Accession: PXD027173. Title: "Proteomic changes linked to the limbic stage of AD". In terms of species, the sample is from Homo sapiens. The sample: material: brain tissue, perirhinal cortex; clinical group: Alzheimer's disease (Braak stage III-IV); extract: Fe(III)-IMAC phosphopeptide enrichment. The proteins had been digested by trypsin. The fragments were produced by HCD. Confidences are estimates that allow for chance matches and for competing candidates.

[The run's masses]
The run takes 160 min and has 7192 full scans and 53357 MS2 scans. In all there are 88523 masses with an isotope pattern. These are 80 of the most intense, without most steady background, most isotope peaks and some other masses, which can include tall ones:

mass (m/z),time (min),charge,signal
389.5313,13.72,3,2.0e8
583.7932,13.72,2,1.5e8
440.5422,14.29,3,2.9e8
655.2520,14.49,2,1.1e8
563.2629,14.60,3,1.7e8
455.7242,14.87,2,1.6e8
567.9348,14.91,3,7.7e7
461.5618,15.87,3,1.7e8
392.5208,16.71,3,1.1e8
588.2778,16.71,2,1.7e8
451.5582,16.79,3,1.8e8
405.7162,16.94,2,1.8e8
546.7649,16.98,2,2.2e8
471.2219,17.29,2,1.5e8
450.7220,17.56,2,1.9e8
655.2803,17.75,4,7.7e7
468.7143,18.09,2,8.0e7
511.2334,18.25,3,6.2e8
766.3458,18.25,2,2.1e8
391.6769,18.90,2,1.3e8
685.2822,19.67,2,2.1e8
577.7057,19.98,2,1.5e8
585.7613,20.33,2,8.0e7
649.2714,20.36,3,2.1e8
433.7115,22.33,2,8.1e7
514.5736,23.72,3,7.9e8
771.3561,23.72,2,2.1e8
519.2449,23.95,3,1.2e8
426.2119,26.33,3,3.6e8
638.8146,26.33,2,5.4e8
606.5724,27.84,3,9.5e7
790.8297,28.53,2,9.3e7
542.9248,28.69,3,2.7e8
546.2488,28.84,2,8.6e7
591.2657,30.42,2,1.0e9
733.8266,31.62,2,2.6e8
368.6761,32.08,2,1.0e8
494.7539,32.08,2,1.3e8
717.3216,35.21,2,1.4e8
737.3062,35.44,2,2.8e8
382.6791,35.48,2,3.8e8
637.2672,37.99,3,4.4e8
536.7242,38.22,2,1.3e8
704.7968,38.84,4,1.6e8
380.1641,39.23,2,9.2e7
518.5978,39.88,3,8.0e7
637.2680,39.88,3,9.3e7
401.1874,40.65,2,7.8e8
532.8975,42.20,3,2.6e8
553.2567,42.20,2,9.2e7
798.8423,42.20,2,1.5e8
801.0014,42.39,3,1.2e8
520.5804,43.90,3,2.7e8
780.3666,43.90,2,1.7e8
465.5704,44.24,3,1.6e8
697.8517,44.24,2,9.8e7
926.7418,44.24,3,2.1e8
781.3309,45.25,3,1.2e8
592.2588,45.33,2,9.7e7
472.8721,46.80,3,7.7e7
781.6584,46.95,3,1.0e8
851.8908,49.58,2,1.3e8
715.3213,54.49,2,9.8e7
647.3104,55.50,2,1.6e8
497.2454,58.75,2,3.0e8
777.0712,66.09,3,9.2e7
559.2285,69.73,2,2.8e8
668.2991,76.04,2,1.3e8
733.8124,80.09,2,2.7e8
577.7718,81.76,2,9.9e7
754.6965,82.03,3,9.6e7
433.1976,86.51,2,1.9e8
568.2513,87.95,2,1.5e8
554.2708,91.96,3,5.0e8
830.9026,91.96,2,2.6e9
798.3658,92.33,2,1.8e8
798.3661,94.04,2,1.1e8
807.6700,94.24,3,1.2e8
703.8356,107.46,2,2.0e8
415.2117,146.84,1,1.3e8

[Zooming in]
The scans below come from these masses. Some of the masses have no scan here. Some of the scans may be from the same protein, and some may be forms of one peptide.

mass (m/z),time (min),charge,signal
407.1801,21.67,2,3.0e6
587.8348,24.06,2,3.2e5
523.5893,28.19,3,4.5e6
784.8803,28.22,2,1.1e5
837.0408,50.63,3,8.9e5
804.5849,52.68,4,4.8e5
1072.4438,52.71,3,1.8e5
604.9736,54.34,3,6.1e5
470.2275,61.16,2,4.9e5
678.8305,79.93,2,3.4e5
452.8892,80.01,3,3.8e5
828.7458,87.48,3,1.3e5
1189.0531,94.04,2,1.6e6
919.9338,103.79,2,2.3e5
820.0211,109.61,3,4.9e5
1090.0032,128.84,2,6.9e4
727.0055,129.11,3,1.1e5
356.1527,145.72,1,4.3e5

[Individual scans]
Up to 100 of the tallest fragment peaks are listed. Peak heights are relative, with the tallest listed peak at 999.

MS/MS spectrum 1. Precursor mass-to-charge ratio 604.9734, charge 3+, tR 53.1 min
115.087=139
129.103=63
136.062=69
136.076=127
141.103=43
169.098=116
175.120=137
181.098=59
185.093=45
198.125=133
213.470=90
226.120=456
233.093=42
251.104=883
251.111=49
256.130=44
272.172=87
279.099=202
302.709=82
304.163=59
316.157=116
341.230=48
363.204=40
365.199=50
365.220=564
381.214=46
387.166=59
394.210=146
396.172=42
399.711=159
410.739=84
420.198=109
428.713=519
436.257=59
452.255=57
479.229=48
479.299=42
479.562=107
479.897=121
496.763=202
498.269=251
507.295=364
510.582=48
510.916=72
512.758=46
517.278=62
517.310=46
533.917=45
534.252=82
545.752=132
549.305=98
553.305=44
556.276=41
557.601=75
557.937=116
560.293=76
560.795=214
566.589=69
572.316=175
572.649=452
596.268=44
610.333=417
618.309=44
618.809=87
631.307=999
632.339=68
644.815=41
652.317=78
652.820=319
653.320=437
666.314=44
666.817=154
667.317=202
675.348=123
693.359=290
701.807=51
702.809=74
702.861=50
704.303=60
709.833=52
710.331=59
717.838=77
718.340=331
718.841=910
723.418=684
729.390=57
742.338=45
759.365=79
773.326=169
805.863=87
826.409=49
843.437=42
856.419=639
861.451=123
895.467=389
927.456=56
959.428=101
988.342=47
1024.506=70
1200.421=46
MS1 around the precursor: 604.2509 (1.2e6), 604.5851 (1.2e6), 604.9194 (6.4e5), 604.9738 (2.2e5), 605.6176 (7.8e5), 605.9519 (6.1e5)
Fragment assignments: [(175.120, "y1"), (517.310, "y4"), (632.339, "y5"), (729.390, "y6"), (365.199, "y6++"), (545.752, "y9++"), (341.230, "b3"), (610.333, "b6"), (723.418, "b7"), (410.739, "b8++"), (399.711, "y7-H3PO4++"), (895.467, "y8-H3PO4"), (496.763, "y9-H3PO4++"), (553.305, "y10-H3PO4++"), (534.252, "b10-NH3++"), (572.316, "parent-H3PO4+++")]
Plausible peptides:
* ALRPGDLPPS[+79.9663]PDDVKR (0.99)

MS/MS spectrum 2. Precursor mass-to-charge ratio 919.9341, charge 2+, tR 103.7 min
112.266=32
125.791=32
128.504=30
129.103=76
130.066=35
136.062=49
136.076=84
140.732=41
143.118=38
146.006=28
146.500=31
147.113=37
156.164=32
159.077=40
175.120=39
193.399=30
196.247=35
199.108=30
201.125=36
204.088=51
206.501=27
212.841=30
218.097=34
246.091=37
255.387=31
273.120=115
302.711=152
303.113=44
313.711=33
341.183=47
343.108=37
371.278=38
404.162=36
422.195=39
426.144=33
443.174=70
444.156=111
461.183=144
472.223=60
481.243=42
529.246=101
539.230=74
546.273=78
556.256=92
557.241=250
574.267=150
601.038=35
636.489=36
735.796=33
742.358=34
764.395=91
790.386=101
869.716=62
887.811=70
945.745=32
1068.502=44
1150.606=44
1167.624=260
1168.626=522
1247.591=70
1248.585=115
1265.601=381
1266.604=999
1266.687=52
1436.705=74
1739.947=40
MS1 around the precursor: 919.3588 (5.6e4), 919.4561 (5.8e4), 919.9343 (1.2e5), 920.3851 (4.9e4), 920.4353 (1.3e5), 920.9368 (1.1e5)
Fragment assignments: [(147.113, "y1"), (1265.601, "y11"), (159.077, "b2"), (273.120, "b3"), (404.162, "b4"), (461.183, "b5"), (574.267, "b6"), (129.103, "y1-H2O"), (1167.624, "y11-H3PO4"), (1247.591, "y11-H2O"), (1248.585, "y11-NH3"), (443.174, "b5-H2O"), (444.156, "b5-NH3"), (557.241, "b6-NH3"), (546.273, "a6"), (303.113, "int(GNM)")]
Plausible peptides:
* TGNMGIPGTMNQIS[+79.9663]PLK (0.90)

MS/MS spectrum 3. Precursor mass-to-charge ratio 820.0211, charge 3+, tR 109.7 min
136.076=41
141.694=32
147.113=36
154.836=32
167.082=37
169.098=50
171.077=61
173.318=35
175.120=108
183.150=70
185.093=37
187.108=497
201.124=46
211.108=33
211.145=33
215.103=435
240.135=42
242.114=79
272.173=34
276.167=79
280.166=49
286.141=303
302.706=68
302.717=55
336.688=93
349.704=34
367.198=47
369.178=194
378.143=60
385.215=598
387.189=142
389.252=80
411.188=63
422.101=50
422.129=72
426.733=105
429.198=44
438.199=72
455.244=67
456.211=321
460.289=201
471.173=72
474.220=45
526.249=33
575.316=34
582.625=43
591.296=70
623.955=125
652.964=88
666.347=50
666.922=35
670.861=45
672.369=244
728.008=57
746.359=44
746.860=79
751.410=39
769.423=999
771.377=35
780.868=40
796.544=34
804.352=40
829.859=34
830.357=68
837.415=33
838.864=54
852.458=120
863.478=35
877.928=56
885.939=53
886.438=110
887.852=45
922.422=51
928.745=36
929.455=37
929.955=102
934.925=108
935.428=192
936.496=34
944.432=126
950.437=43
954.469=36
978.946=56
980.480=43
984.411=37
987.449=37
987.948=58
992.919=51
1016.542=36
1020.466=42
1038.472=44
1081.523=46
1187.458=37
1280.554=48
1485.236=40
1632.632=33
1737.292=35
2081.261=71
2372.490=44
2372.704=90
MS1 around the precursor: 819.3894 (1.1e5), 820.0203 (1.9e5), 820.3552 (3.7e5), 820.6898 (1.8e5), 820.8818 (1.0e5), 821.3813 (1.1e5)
Fragment assignments: [(175.120, "y1"), (276.167, "y2"), (389.252, "y3"), (460.289, "y4"), (575.316, "y5"), (672.369, "y6"), (336.688, "y6++"), (769.423, "y7"), (385.215, "y7++"), (950.437, "y8"), (526.249, "y9++"), (1280.554, "y11"), (887.852, "y15++"), (992.919, "y17++"), (215.103, "b2"), (286.141, "b3"), (387.189, "b4"), (474.220, "b5"), (751.410, "y7-H2O"), (852.458, "y8-H3PO4"), (426.733, "y8-H3PO4++"), (838.864, "y15-H3PO4++"), (984.411, "y17-NH3++"), (987.449, "y18-H3PO4++"), (369.178, "b4-H2O"), (456.211, "b5-H2O"), (666.347, "b7-H2O"), (187.108, "a2"), (167.082, "int(SP-H2O)"), (183.150, "int(PI-CO)"), (185.093, "int(SP)"), (201.124, "int(IS)"), (211.145, "int(PI)"), (987.948, "y18-H3PO4++ 13C")]
Plausible peptides:
* DVATSPISPT[+79.9663]EN[+0.9840]NTT[+79.9663]PPDALTR (0.55)
* DVATSPISPT[+79.9663]ENN[+0.9840]TT[+79.9663]PPDALTR (0.35)

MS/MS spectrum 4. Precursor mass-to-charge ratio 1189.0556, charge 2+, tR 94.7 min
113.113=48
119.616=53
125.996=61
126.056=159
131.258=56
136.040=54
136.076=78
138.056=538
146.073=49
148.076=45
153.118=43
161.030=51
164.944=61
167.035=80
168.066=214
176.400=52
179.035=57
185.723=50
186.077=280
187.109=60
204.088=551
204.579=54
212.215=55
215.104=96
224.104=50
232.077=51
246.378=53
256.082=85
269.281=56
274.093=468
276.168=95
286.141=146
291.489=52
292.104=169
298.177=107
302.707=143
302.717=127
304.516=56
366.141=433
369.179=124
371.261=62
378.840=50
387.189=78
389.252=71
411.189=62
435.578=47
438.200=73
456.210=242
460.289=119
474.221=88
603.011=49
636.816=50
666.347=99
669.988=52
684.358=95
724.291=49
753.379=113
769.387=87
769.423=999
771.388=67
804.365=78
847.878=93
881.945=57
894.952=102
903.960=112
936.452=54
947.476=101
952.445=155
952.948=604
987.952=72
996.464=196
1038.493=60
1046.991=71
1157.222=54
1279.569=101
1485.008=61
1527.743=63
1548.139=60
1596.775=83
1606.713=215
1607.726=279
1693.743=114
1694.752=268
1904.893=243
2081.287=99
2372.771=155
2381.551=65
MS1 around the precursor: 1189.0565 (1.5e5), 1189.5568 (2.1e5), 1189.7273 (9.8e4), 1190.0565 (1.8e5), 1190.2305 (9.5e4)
Fragment assignments: [(276.168, "y2"), (389.252, "y3"), (460.289, "y4"), (769.423, "y7"), (1279.569, "y11"), (1606.713, "y14"), (1693.743, "y15"), (952.445, "y17++"), (215.104, "b2"), (286.141, "b3"), (387.189, "b4"), (474.221, "b5"), (684.358, "b7"), (771.388, "b8"), (369.179, "b4-H2O"), (456.210, "b5-H2O"), (666.347, "b7-H2O"), (753.379, "b8-H2O"), (187.109, "a2"), (298.177, "int(SPI)"), (1607.726, "y14 13C")]
Plausible peptides:
* DVATSPISPTENNTT[+79.9663]PPDALTR (0.80)
* DVATSPISPTENNT[+79.9663]TPPDALTR (0.20)

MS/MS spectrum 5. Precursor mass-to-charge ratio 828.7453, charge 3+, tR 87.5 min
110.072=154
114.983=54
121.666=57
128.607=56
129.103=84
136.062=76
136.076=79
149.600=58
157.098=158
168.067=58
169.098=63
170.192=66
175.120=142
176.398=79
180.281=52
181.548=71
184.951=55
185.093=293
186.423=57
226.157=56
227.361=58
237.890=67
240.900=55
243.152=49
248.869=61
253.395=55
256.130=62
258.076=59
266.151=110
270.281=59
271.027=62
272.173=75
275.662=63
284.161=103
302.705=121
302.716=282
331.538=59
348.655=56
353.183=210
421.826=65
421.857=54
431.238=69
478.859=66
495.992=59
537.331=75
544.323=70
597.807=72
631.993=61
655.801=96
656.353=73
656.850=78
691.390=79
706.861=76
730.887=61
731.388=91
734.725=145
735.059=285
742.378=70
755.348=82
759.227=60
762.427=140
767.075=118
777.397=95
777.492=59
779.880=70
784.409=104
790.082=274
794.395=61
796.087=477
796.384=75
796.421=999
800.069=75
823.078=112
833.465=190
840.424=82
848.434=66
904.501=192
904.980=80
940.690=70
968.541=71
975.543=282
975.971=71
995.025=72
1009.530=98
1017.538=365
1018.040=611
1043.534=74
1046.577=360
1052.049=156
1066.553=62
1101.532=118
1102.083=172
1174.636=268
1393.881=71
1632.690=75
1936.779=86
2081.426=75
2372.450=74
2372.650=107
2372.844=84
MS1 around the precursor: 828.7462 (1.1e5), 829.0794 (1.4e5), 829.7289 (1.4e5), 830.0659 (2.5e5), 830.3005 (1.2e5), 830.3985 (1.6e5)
Fragment assignments: [(175.120, "y1"), (431.238, "y3"), (544.323, "y4"), (691.390, "y5"), (762.427, "y6"), (833.465, "y7"), (904.501, "y8"), (975.543, "y9"), (1046.577, "y10"), (1174.636, "y11"), (656.353, "y12++"), (784.409, "y14++"), (848.434, "y15++"), (904.980, "y16++"), (1017.538, "y18++"), (185.093, "b2"), (284.161, "b3"), (655.801, "b11++"), (755.348, "b13++"), (1052.049, "y19-H3PO4++"), (266.151, "b3-H2O"), (353.183, "b4-H3PO4"), (777.397, "b15-H3PO4++"), (157.098, "a2"), (796.087, "parent-H3PO4+++"), (110.072, "imm. H"), (656.850, "y12++ 13C"), (796.421, "parent-H3PO4+++ 13C"), (1018.040, "y18++ 13C")]
Plausible peptides:
* SPVS[+79.9663]PQLQQQHQAAAAAFLQQR (0.99)

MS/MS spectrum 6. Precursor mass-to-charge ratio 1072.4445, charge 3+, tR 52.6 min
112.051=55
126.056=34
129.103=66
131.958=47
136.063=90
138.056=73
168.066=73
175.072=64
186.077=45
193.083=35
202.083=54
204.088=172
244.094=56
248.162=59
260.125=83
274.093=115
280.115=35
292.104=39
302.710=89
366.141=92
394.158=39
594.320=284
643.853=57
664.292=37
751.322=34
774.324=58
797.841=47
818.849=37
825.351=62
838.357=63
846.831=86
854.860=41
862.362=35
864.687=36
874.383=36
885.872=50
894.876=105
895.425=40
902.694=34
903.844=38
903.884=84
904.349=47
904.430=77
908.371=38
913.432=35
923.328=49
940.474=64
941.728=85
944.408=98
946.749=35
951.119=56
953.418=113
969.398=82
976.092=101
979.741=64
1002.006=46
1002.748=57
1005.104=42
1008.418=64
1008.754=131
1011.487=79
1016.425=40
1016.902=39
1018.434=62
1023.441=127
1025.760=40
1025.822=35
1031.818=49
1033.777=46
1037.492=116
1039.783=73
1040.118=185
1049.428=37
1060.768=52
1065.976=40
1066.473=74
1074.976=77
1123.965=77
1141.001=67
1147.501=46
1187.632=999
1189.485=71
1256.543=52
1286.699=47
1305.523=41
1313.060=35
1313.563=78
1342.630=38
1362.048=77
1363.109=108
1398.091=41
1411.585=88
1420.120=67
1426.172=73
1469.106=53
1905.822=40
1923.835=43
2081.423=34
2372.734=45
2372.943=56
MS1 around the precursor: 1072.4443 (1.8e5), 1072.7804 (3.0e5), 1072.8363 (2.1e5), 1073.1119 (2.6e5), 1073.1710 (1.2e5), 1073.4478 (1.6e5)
Fragment assignments: [(193.083, "y2"), (280.115, "y3"), (394.158, "y4"), (664.292, "y7"), (751.322, "y8"), (838.357, "y9"), (969.398, "y10"), (923.328, "b8"), (846.831, "b15++"), (1016.902, "b18++"), (1123.965, "b20++"), (1189.485, "b21++"), (1362.048, "b25++"), (1411.585, "b26++"), (175.072, "y2-H2O"), (825.351, "b8-H3PO4"), (797.841, "b15-H3PO4++"), (854.860, "b16-H3PO4++"), (1018.434, "b19-H3PO4++"), (1074.976, "b20-H3PO4++"), (1313.060, "b25-H3PO4++"), (1039.783, "parent-H3PO4+++"), (1040.118, "parent-H3PO4+++ 13C"), (1313.563, "b25-H3PO4++ 13C")]
Plausible peptides:
* S[+79.9663]KSDNSSHPQKDEGDNPETIMSSGNVNSSS (0.25)
* SKSDNS[+79.9663]SHPQKDEGDNPETIMSSGNVNSSS (0.20)
* SKSDNSS[+79.9663]HPQKDEGDNPETIMSSGNVNSSS (0.20)
* SKS[+79.9663]DNSSHPQKDEGDNPETIMSSGNVNSSS (0.20)

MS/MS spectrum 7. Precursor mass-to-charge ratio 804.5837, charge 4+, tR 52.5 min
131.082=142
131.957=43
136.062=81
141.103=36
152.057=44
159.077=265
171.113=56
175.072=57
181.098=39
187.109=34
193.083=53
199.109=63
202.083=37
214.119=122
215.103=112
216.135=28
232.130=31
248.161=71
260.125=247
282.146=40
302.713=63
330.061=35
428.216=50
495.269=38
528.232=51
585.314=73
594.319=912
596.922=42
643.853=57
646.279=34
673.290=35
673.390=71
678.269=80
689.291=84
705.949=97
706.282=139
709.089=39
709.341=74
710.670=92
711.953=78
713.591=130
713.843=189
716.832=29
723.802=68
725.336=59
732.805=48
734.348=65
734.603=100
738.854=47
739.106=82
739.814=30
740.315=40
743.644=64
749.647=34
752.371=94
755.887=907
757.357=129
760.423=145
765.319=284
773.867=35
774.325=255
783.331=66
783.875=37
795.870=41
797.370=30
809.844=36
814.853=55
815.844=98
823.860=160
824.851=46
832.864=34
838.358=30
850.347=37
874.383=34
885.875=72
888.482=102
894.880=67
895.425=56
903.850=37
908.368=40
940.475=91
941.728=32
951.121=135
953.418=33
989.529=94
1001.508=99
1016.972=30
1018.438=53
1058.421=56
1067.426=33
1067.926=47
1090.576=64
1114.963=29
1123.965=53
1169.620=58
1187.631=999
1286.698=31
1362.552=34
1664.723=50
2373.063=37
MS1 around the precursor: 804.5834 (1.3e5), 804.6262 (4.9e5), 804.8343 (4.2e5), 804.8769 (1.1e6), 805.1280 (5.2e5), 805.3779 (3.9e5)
Fragment assignments: [(193.083, "y2"), (838.358, "y9"), (216.135, "b2"), (903.850, "b16++"), (678.269, "b18+++"), (1067.426, "b19++"), (711.953, "b19+++"), (1123.965, "b20++"), (749.647, "b20+++"), (908.368, "b25+++"), (175.072, "y2-H2O"), (646.279, "y7-H2O"), (199.109, "b2-NH3"), (1018.438, "b19-H3PO4++"), (1058.421, "b19-H2O++"), (1114.963, "b20-H2O++"), (1067.926, "b19++ 13C")]
Plausible peptides:
* SKSDNSS[+79.9663]HPQKDEGDNPETIMSSGNVNSSS (0.35)
* SKS[+79.9663]DNSSHPQKDEGDNPETIMSSGNVNSSS (0.25)
* SKSDNS[+79.9663]SHPQKDEGDNPETIMSSGNVNSSS (0.20)
* S[+79.9663]KSDNSSHPQKDEGDNPETIMSSGNVNSSS (0.05)

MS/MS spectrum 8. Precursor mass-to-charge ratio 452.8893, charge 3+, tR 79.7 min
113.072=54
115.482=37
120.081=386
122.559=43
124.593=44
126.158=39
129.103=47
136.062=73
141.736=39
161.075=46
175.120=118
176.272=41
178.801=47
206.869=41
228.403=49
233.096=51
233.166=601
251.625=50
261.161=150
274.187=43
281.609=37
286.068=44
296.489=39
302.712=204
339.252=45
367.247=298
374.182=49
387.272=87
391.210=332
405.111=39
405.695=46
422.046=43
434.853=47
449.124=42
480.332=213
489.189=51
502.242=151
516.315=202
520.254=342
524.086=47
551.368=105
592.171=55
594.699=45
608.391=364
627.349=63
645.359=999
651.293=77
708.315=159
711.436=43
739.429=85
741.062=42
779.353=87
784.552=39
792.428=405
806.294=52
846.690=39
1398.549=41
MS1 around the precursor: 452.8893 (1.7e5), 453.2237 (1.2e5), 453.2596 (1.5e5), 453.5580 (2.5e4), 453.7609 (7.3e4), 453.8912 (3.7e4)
Fragment assignments: [(175.120, "y1"), (489.189, "y3"), (806.294, "y6"), (367.247, "b3"), (480.332, "b4"), (551.368, "b5"), (608.391, "b6"), (739.429, "b7"), (391.210, "y3-H3PO4"), (520.254, "y4-H3PO4"), (651.293, "y5-H3PO4"), (708.315, "y6-H3PO4"), (779.353, "y7-H3PO4"), (339.252, "a3"), (711.436, "a7"), (120.081, "imm. F")]
Plausible peptides:
* RPIIAGMEFS[+79.9663]R (0.99)
Probably mixed in: LFEELVR (2+, m/z 453.26): b2 261.161, y2 274.187, y3 387.272, y4 516.315, y5 645.359, y6 792.428

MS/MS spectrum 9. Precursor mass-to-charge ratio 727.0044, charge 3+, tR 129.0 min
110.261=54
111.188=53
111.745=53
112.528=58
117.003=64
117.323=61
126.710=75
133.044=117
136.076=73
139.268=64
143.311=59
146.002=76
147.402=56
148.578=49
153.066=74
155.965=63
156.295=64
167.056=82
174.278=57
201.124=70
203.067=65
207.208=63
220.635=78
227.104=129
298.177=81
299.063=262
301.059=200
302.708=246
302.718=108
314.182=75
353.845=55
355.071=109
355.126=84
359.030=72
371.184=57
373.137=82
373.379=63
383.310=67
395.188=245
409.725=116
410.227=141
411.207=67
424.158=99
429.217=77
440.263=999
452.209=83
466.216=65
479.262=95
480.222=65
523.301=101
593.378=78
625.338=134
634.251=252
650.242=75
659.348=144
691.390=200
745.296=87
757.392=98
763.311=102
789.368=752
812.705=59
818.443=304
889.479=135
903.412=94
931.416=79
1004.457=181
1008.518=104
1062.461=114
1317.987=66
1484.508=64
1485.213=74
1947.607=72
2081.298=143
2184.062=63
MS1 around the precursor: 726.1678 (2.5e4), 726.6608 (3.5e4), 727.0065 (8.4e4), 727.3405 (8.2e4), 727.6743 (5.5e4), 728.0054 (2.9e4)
Fragment assignments: [(440.263, "y4"), (220.635, "y4++"), (789.368, "y7"), (395.188, "y7++"), (903.412, "y8"), (452.209, "y8++"), (1004.457, "y9"), (203.067, "b2"), (634.251, "b6"), (931.416, "b9"), (1062.461, "b10"), (523.301, "y5-H3PO4"), (691.390, "y7-H3PO4"), (298.177, "int(PLS)"), (429.217, "int(PLSM)"), (133.044, "imm. C(cam)")]
Plausible peptides:
* SDC[+57.0215]TGLPLSMLTNPAT[+79.9663]PPAR (0.90)

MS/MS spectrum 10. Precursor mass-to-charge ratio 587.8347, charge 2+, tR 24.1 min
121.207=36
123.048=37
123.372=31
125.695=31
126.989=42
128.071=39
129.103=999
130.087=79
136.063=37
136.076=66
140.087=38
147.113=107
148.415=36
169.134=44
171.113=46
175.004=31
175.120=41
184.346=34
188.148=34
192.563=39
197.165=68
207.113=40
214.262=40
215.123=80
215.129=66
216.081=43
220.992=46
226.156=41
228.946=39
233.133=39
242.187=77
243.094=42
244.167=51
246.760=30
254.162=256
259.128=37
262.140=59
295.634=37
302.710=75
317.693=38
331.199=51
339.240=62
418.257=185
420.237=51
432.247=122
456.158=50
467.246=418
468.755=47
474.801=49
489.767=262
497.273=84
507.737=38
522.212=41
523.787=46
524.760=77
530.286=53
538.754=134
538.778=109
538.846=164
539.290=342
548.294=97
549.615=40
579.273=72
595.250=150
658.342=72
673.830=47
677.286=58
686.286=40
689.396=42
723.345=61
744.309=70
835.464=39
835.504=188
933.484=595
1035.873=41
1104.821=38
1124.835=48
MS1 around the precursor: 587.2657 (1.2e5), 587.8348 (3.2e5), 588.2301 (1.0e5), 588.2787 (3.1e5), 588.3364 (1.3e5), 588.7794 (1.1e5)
Fragment assignments: [(147.113, "y1"), (331.199, "y3"), (595.250, "y5"), (723.345, "y6"), (933.484, "y8"), (467.246, "y8++"), (523.787, "y9++"), (242.187, "b2"), (339.240, "b3"), (129.103, "y1-H2O"), (130.087, "y1-NH3"), (497.273, "y5-H3PO4"), (835.504, "y8-H3PO4"), (418.257, "y8-H3PO4++"), (474.801, "y9-H3PO4++"), (538.846, "parent-H3PO4++")]
Plausible peptides:
* KIPLKPS[+79.9663]PSK (0.95)

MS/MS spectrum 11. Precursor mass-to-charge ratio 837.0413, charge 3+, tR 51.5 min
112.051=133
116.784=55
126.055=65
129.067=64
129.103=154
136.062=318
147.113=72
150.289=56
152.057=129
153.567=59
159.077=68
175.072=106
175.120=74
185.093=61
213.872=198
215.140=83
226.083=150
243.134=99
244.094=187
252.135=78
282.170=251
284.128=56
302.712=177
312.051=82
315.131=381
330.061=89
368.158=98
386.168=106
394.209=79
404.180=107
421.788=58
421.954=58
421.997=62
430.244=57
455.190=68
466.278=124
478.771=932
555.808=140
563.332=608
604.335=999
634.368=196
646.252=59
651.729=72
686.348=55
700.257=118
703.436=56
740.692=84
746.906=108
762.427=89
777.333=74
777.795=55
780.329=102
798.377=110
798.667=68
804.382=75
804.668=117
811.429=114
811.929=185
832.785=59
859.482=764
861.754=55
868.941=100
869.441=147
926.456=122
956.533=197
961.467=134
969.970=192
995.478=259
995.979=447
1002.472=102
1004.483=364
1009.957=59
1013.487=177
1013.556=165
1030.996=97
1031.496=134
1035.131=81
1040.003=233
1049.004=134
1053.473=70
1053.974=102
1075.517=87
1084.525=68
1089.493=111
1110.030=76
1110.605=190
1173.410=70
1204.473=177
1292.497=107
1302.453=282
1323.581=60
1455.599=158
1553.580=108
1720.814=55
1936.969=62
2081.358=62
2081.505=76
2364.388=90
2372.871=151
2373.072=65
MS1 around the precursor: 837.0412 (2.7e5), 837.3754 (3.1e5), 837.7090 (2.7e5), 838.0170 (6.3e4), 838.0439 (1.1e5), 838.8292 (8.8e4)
Fragment assignments: [(175.120, "y1"), (466.278, "y4"), (563.332, "y5"), (282.170, "y5++"), (634.368, "y6"), (762.427, "y8"), (859.482, "y9"), (430.244, "y9++"), (956.533, "y10"), (478.771, "y10++"), (1013.556, "y11"), (1110.605, "y12"), (555.808, "y12++"), (604.335, "y13++"), (746.906, "y15++"), (811.429, "y16++"), (868.941, "y17++"), (926.456, "y18++"), (969.970, "y19++"), (1053.473, "y20++"), (175.072, "b2"), (404.180, "b5"), (1173.410, "b11"), (1302.453, "b12"), (651.729, "b12++"), (700.257, "b13++"), (1553.580, "b15"), (961.467, "y19-NH3++"), (1004.483, "y20-H3PO4++"), (1040.003, "y21-H3PO4++"), (1075.517, "y22-H3PO4++"), (244.094, "b3-H2O"), (315.131, "b4-H2O"), (386.168, "b5-H2O"), (1204.473, "b12-H3PO4"), (1455.599, "b15-H3PO4"), (804.382, "parent-H3PO4+++"), (129.067, "int(GA)"), (159.077, "int(SA)"), (252.135, "int(PPG)"), (394.209, "int(PPGAA)"), (811.929, "y16++ 13C"), (869.441, "y17++ 13C"), (1053.974, "y20++ 13C")]
Plausible peptides:
* SSSAAS[+79.9663]SDDEREPPGPPGAAPPPPR (0.55)
* SSSAASS[+79.9663]DDEREPPGPPGAAPPPPR (0.40)

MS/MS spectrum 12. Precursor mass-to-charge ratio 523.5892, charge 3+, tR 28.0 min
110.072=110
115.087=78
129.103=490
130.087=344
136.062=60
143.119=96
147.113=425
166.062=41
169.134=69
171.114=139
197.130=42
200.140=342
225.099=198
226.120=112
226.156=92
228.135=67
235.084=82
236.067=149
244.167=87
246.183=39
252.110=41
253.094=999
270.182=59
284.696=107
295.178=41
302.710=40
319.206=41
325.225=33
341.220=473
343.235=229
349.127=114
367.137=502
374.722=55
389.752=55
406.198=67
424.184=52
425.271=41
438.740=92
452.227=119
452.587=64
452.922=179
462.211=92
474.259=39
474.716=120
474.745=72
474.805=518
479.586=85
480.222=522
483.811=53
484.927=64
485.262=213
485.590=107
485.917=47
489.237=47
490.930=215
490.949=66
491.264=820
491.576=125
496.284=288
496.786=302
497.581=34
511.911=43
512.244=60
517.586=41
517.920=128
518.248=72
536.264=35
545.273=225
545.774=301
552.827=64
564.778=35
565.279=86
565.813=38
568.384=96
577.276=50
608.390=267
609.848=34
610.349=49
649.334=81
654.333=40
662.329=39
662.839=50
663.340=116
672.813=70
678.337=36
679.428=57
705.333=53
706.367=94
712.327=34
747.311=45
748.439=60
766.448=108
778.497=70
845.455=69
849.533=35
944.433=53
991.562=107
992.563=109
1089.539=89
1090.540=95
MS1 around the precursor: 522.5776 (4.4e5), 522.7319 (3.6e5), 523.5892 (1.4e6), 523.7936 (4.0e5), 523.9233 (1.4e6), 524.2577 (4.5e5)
Fragment assignments: [(147.113, "y1"), (246.183, "y2"), (343.235, "y3"), (568.384, "y5"), (284.696, "y5++"), (1089.539, "y9"), (545.273, "y9++"), (253.094, "b2"), (367.137, "b3"), (480.222, "b4"), (577.276, "b5"), (705.333, "b6"), (129.103, "y1-H2O"), (130.087, "y1-NH3"), (325.225, "y3-H2O"), (319.206, "y6-H3PO4++"), (766.448, "y7-H3PO4"), (991.562, "y9-H3PO4"), (496.284, "y9-H3PO4++"), (536.264, "y9-H2O++"), (552.827, "y10-H3PO4++"), (609.848, "y11-H3PO4++"), (235.084, "b2-H2O"), (349.127, "b3-H2O"), (462.211, "b4-H2O"), (564.778, "b10-H3PO4++"), (662.839, "b12-H3PO4++"), (225.099, "a2"), (452.227, "a4"), (490.930, "parent-H3PO4+++"), (517.586, "parent-H2O+++"), (169.134, "int(PV-CO)"), (197.130, "int(PV)"), (200.140, "int(NI-CO)"), (226.120, "int(PQ)"), (226.156, "int(PK)"), (228.135, "int(NI)"), (252.110, "int(HN)"), (747.311, "int(PQES[+79.9663]PK)"), (110.072, "imm. H"), (496.786, "y9-H3PO4++ 13C"), (545.774, "y9++ 13C"), (610.349, "y11-H3PO4++ 13C"), (992.563, "y9-H3PO4 13C"), (1090.540, "y9 13C")]
Plausible peptides:
* DHNIPQES[+79.9663]PKPVK (0.99)

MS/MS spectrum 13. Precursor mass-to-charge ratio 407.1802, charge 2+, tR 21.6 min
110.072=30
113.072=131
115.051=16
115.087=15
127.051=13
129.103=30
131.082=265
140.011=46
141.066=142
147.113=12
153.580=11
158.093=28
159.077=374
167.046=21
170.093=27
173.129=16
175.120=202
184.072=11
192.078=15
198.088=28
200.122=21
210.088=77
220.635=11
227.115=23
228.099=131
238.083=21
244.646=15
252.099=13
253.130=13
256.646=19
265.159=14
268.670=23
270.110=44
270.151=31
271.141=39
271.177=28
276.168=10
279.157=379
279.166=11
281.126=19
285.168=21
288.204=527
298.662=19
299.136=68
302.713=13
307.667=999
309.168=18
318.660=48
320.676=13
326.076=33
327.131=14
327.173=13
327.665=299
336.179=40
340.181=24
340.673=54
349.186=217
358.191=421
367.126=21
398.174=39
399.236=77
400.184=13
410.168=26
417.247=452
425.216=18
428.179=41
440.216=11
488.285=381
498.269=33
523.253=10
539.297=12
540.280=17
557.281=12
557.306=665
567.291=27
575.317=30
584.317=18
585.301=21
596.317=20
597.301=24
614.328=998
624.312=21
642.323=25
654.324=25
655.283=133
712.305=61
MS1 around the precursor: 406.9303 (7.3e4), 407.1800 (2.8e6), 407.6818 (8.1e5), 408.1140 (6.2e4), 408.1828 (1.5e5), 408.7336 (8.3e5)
Fragment assignments: [(175.120, "y1"), (288.204, "y2"), (417.247, "y3"), (488.285, "y4"), (244.646, "y4++"), (655.283, "y5"), (712.305, "y6"), (159.077, "b2"), (326.076, "b3"), (158.093, "y1-NH3"), (271.177, "y2-NH3"), (399.236, "y3-H2O"), (557.306, "y5-H3PO4"), (279.157, "y5-H3PO4++"), (614.328, "y6-H3PO4"), (307.667, "y6-H3PO4++"), (141.066, "b2-H2O"), (228.099, "b3-H3PO4"), (299.136, "b4-H3PO4"), (428.179, "b5-H3PO4"), (131.082, "a2"), (358.191, "parent-H3PO4++"), (398.174, "parent-H2O++")]
Plausible peptides:
* TGS[+79.9663]AELR (0.75)
* TGS[+79.9663]AEIR (0.25)

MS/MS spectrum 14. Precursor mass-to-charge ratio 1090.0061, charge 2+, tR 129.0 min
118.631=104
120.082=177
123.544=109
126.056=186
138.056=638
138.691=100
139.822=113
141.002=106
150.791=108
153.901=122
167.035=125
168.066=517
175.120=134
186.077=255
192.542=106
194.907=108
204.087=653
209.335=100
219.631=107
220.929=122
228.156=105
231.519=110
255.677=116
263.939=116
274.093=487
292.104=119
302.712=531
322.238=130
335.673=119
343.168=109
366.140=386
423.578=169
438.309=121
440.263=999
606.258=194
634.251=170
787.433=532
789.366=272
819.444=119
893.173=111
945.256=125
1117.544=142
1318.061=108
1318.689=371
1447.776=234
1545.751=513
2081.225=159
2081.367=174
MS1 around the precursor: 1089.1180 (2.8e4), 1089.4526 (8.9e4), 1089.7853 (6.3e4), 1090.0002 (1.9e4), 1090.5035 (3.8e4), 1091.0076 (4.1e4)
The same neutral mass as scan 9, in a different charge state and at about the same time. The peaks in common include that scan's b6, y4 and y7.
Fragment assignments: [(175.120, "y1"), (440.263, "y4"), (789.366, "y7"), (1117.544, "y10"), (1545.751, "y14"), (634.251, "b6"), (1447.776, "y14-H3PO4"), (606.258, "a6")]
Plausible peptides:
* SDC[+57.0215]TGLPLSMLTNPAT[+79.9663]PPAR (0.90)

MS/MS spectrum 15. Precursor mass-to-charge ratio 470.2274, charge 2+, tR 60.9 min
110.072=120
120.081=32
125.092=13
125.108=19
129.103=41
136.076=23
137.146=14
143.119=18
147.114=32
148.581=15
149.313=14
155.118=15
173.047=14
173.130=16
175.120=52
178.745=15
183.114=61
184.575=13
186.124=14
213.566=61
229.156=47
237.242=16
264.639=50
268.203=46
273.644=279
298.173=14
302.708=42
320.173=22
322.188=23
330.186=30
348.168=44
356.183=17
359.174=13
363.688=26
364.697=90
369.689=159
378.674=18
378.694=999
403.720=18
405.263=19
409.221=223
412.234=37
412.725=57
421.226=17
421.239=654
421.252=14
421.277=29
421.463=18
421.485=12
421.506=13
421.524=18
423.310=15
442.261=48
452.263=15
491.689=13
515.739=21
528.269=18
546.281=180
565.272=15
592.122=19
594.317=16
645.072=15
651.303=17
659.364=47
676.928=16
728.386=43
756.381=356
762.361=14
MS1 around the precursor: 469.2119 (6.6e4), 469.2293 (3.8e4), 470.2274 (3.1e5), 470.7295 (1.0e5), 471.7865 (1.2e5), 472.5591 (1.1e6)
Fragment assignments: [(175.120, "y1"), (322.188, "y2"), (409.221, "y3"), (546.281, "y4"), (273.644, "y4++"), (659.364, "y5"), (330.186, "y5++"), (528.269, "y4-H2O"), (264.639, "y4-H2O++"), (728.386, "y6-H3PO4"), (364.697, "y6-H3PO4++"), (183.114, "b2-H3PO4"), (421.239, "parent-H3PO4++"), (110.072, "imm. H"), (120.081, "imm. F")]
Plausible peptides:
* LS[+79.9663]LHSFR (0.99)

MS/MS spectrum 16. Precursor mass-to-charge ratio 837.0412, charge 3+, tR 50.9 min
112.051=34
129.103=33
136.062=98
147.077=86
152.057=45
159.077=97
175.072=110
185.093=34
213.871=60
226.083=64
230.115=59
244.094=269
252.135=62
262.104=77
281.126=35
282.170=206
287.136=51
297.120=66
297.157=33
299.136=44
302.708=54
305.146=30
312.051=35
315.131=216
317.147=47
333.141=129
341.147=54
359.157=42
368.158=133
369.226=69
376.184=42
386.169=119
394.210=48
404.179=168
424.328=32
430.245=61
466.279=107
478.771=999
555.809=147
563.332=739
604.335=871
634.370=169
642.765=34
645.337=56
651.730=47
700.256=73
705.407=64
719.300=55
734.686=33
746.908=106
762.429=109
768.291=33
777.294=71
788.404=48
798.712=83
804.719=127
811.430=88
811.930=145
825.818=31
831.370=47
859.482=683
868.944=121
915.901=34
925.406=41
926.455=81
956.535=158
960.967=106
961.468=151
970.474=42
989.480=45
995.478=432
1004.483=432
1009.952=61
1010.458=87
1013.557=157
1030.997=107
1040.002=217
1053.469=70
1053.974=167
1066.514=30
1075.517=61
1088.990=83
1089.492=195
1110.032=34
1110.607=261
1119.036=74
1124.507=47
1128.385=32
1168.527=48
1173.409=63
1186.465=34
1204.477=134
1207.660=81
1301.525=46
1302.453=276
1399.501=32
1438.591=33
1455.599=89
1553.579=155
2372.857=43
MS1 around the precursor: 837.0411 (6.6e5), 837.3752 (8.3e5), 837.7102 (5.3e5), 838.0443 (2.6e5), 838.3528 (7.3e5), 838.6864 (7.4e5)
Fragment assignments: [(369.226, "y3"), (466.279, "y4"), (563.332, "y5"), (282.170, "y5++"), (634.370, "y6"), (705.407, "y7"), (762.429, "y8"), (859.482, "y9"), (430.245, "y9++"), (956.535, "y10"), (478.771, "y10++"), (1013.557, "y11"), (1110.607, "y12"), (555.809, "y12++"), (1207.660, "y13"), (604.335, "y13++"), (746.908, "y15++"), (811.430, "y16++"), (868.944, "y17++"), (926.455, "y18++"), (1009.952, "y19++"), (1053.469, "y20++"), (1088.990, "y21++"), (1124.507, "y22++"), (175.072, "b2"), (262.104, "b3"), (333.141, "b4"), (404.179, "b5"), (1173.409, "b11"), (1302.453, "b12"), (651.730, "b12++"), (1399.501, "b13"), (700.256, "b13++"), (1553.579, "b15"), (777.294, "b15++"), (825.818, "b16++"), (960.967, "y19-H3PO4++"), (1004.483, "y20-H3PO4++"), (1040.002, "y21-H3PO4++"), (1075.517, "y22-H3PO4++"), (1119.036, "y23-H3PO4++"), (244.094, "b3-H2O"), (315.131, "b4-H2O"), (386.169, "b5-H2O"), (1204.477, "b12-H3PO4"), (1301.525, "b13-H3PO4"), (1455.599, "b15-H3PO4"), (768.291, "b15-H2O++"), (147.077, "a2"), (305.146, "a4"), (376.184, "a5"), (831.370, "parent-NH3+++"), (159.077, "int(SA)"), (230.115, "int(SAA)"), (252.135, "int(PPG)"), (297.157, "int(PGAA)"), (317.147, "int(SSAA)"), (394.210, "int(PPGAA)"), (811.930, "y16++ 13C"), (961.468, "y19-H3PO4++ 13C"), (1010.458, "y19++ 13C"), (1053.974, "y20++ 13C"), (1089.492, "y21++ 13C")]
Plausible peptides:
* SSSAASS[+79.9663]DDEREPPGPPGAAPPPPR (0.99)

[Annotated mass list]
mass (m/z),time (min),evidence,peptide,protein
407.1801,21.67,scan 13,TGS[+79.9663]AELR (I or L uncertain),TRIM3 (or a close relative)
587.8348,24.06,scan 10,KIPLKPS[+79.9663]PSK,PIP5K1A (or a close relative)
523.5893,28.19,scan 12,DHNIPQES[+79.9663]PKPVK,MYH10 (or a close relative)
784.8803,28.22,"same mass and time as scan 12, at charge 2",DHNIPQES[+79.9663]PKPVK,MYH10 (or a close relative)
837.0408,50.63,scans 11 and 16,SSSAASS[+79.9663]DDEREPPGPPGAAPPPPR,PGBD5
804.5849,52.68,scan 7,SKSDNSS[+79.9663]HPQKDEGDNPETIMSSGNVNSSS (site uncertain),S1PR1
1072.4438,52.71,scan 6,S[+79.9663]KSDNSSHPQKDEGDNPETIMSSGNVNSSS (site uncertain),S1PR1
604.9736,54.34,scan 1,ALRPGDLPPS[+79.9663]PDDVKR,TRIM3
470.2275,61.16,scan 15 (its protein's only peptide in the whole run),LS[+79.9663]LHSFR,C10orf105 (rests on one peptide)
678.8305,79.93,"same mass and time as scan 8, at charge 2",RPIIAGMEFS[+79.9663]R,S1PR1
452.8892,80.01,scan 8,RPIIAGMEFS[+79.9663]R,S1PR1
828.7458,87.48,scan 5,SPVS[+79.9663]PQLQQQHQAAAAAFLQQR,CPEB2
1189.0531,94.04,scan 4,DVATSPISPTENNTT[+79.9663]PPDALTR (site uncertain),PAK1
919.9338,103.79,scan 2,TGNMGIPGTMNQIS[+79.9663]PLK,CPEB2
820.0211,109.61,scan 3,DVATSPISPT[+79.9663]EN[+0.9840]NTT[+79.9663]PPDALTR (uncertain),PAK1
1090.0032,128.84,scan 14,SDC[+57.0215]TGLPLSMLTNPAT[+79.9663]PPAR,PGBD5
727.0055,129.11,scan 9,SDC[+57.0215]TGLPLSMLTNPAT[+79.9663]PPAR,PGBD5
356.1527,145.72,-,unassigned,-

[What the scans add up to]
- Scans 1 and 13: 2 peptides of Tripartite motif-containing protein 3 (TRIM3, O75382). These scans cover residues 357-363 and 418-433 of its 744 residues. 1 of the peptides could also come from a close relative.
- Scans 2 and 5: 2 peptides of Cytoplasmic polyadenylation element-binding protein 2 (CPEB2, Q7Z5Q1). These scans cover residues 89-110 and 151-167 of its 589 residues.
- Scans 6, 7 and 8: 2 peptides of Sphingosine 1-phosphate receptor 1 (S1PR1, P21453). These scans cover residues 342-382 of its 382 residues.
- Scans 9, 11, 14 and 16: 2 peptides of PiggyBac transposable element-derived protein 5 (PGBD5, Q8N414). These scans cover residues 54-78 and 371-390 of its 524 residues.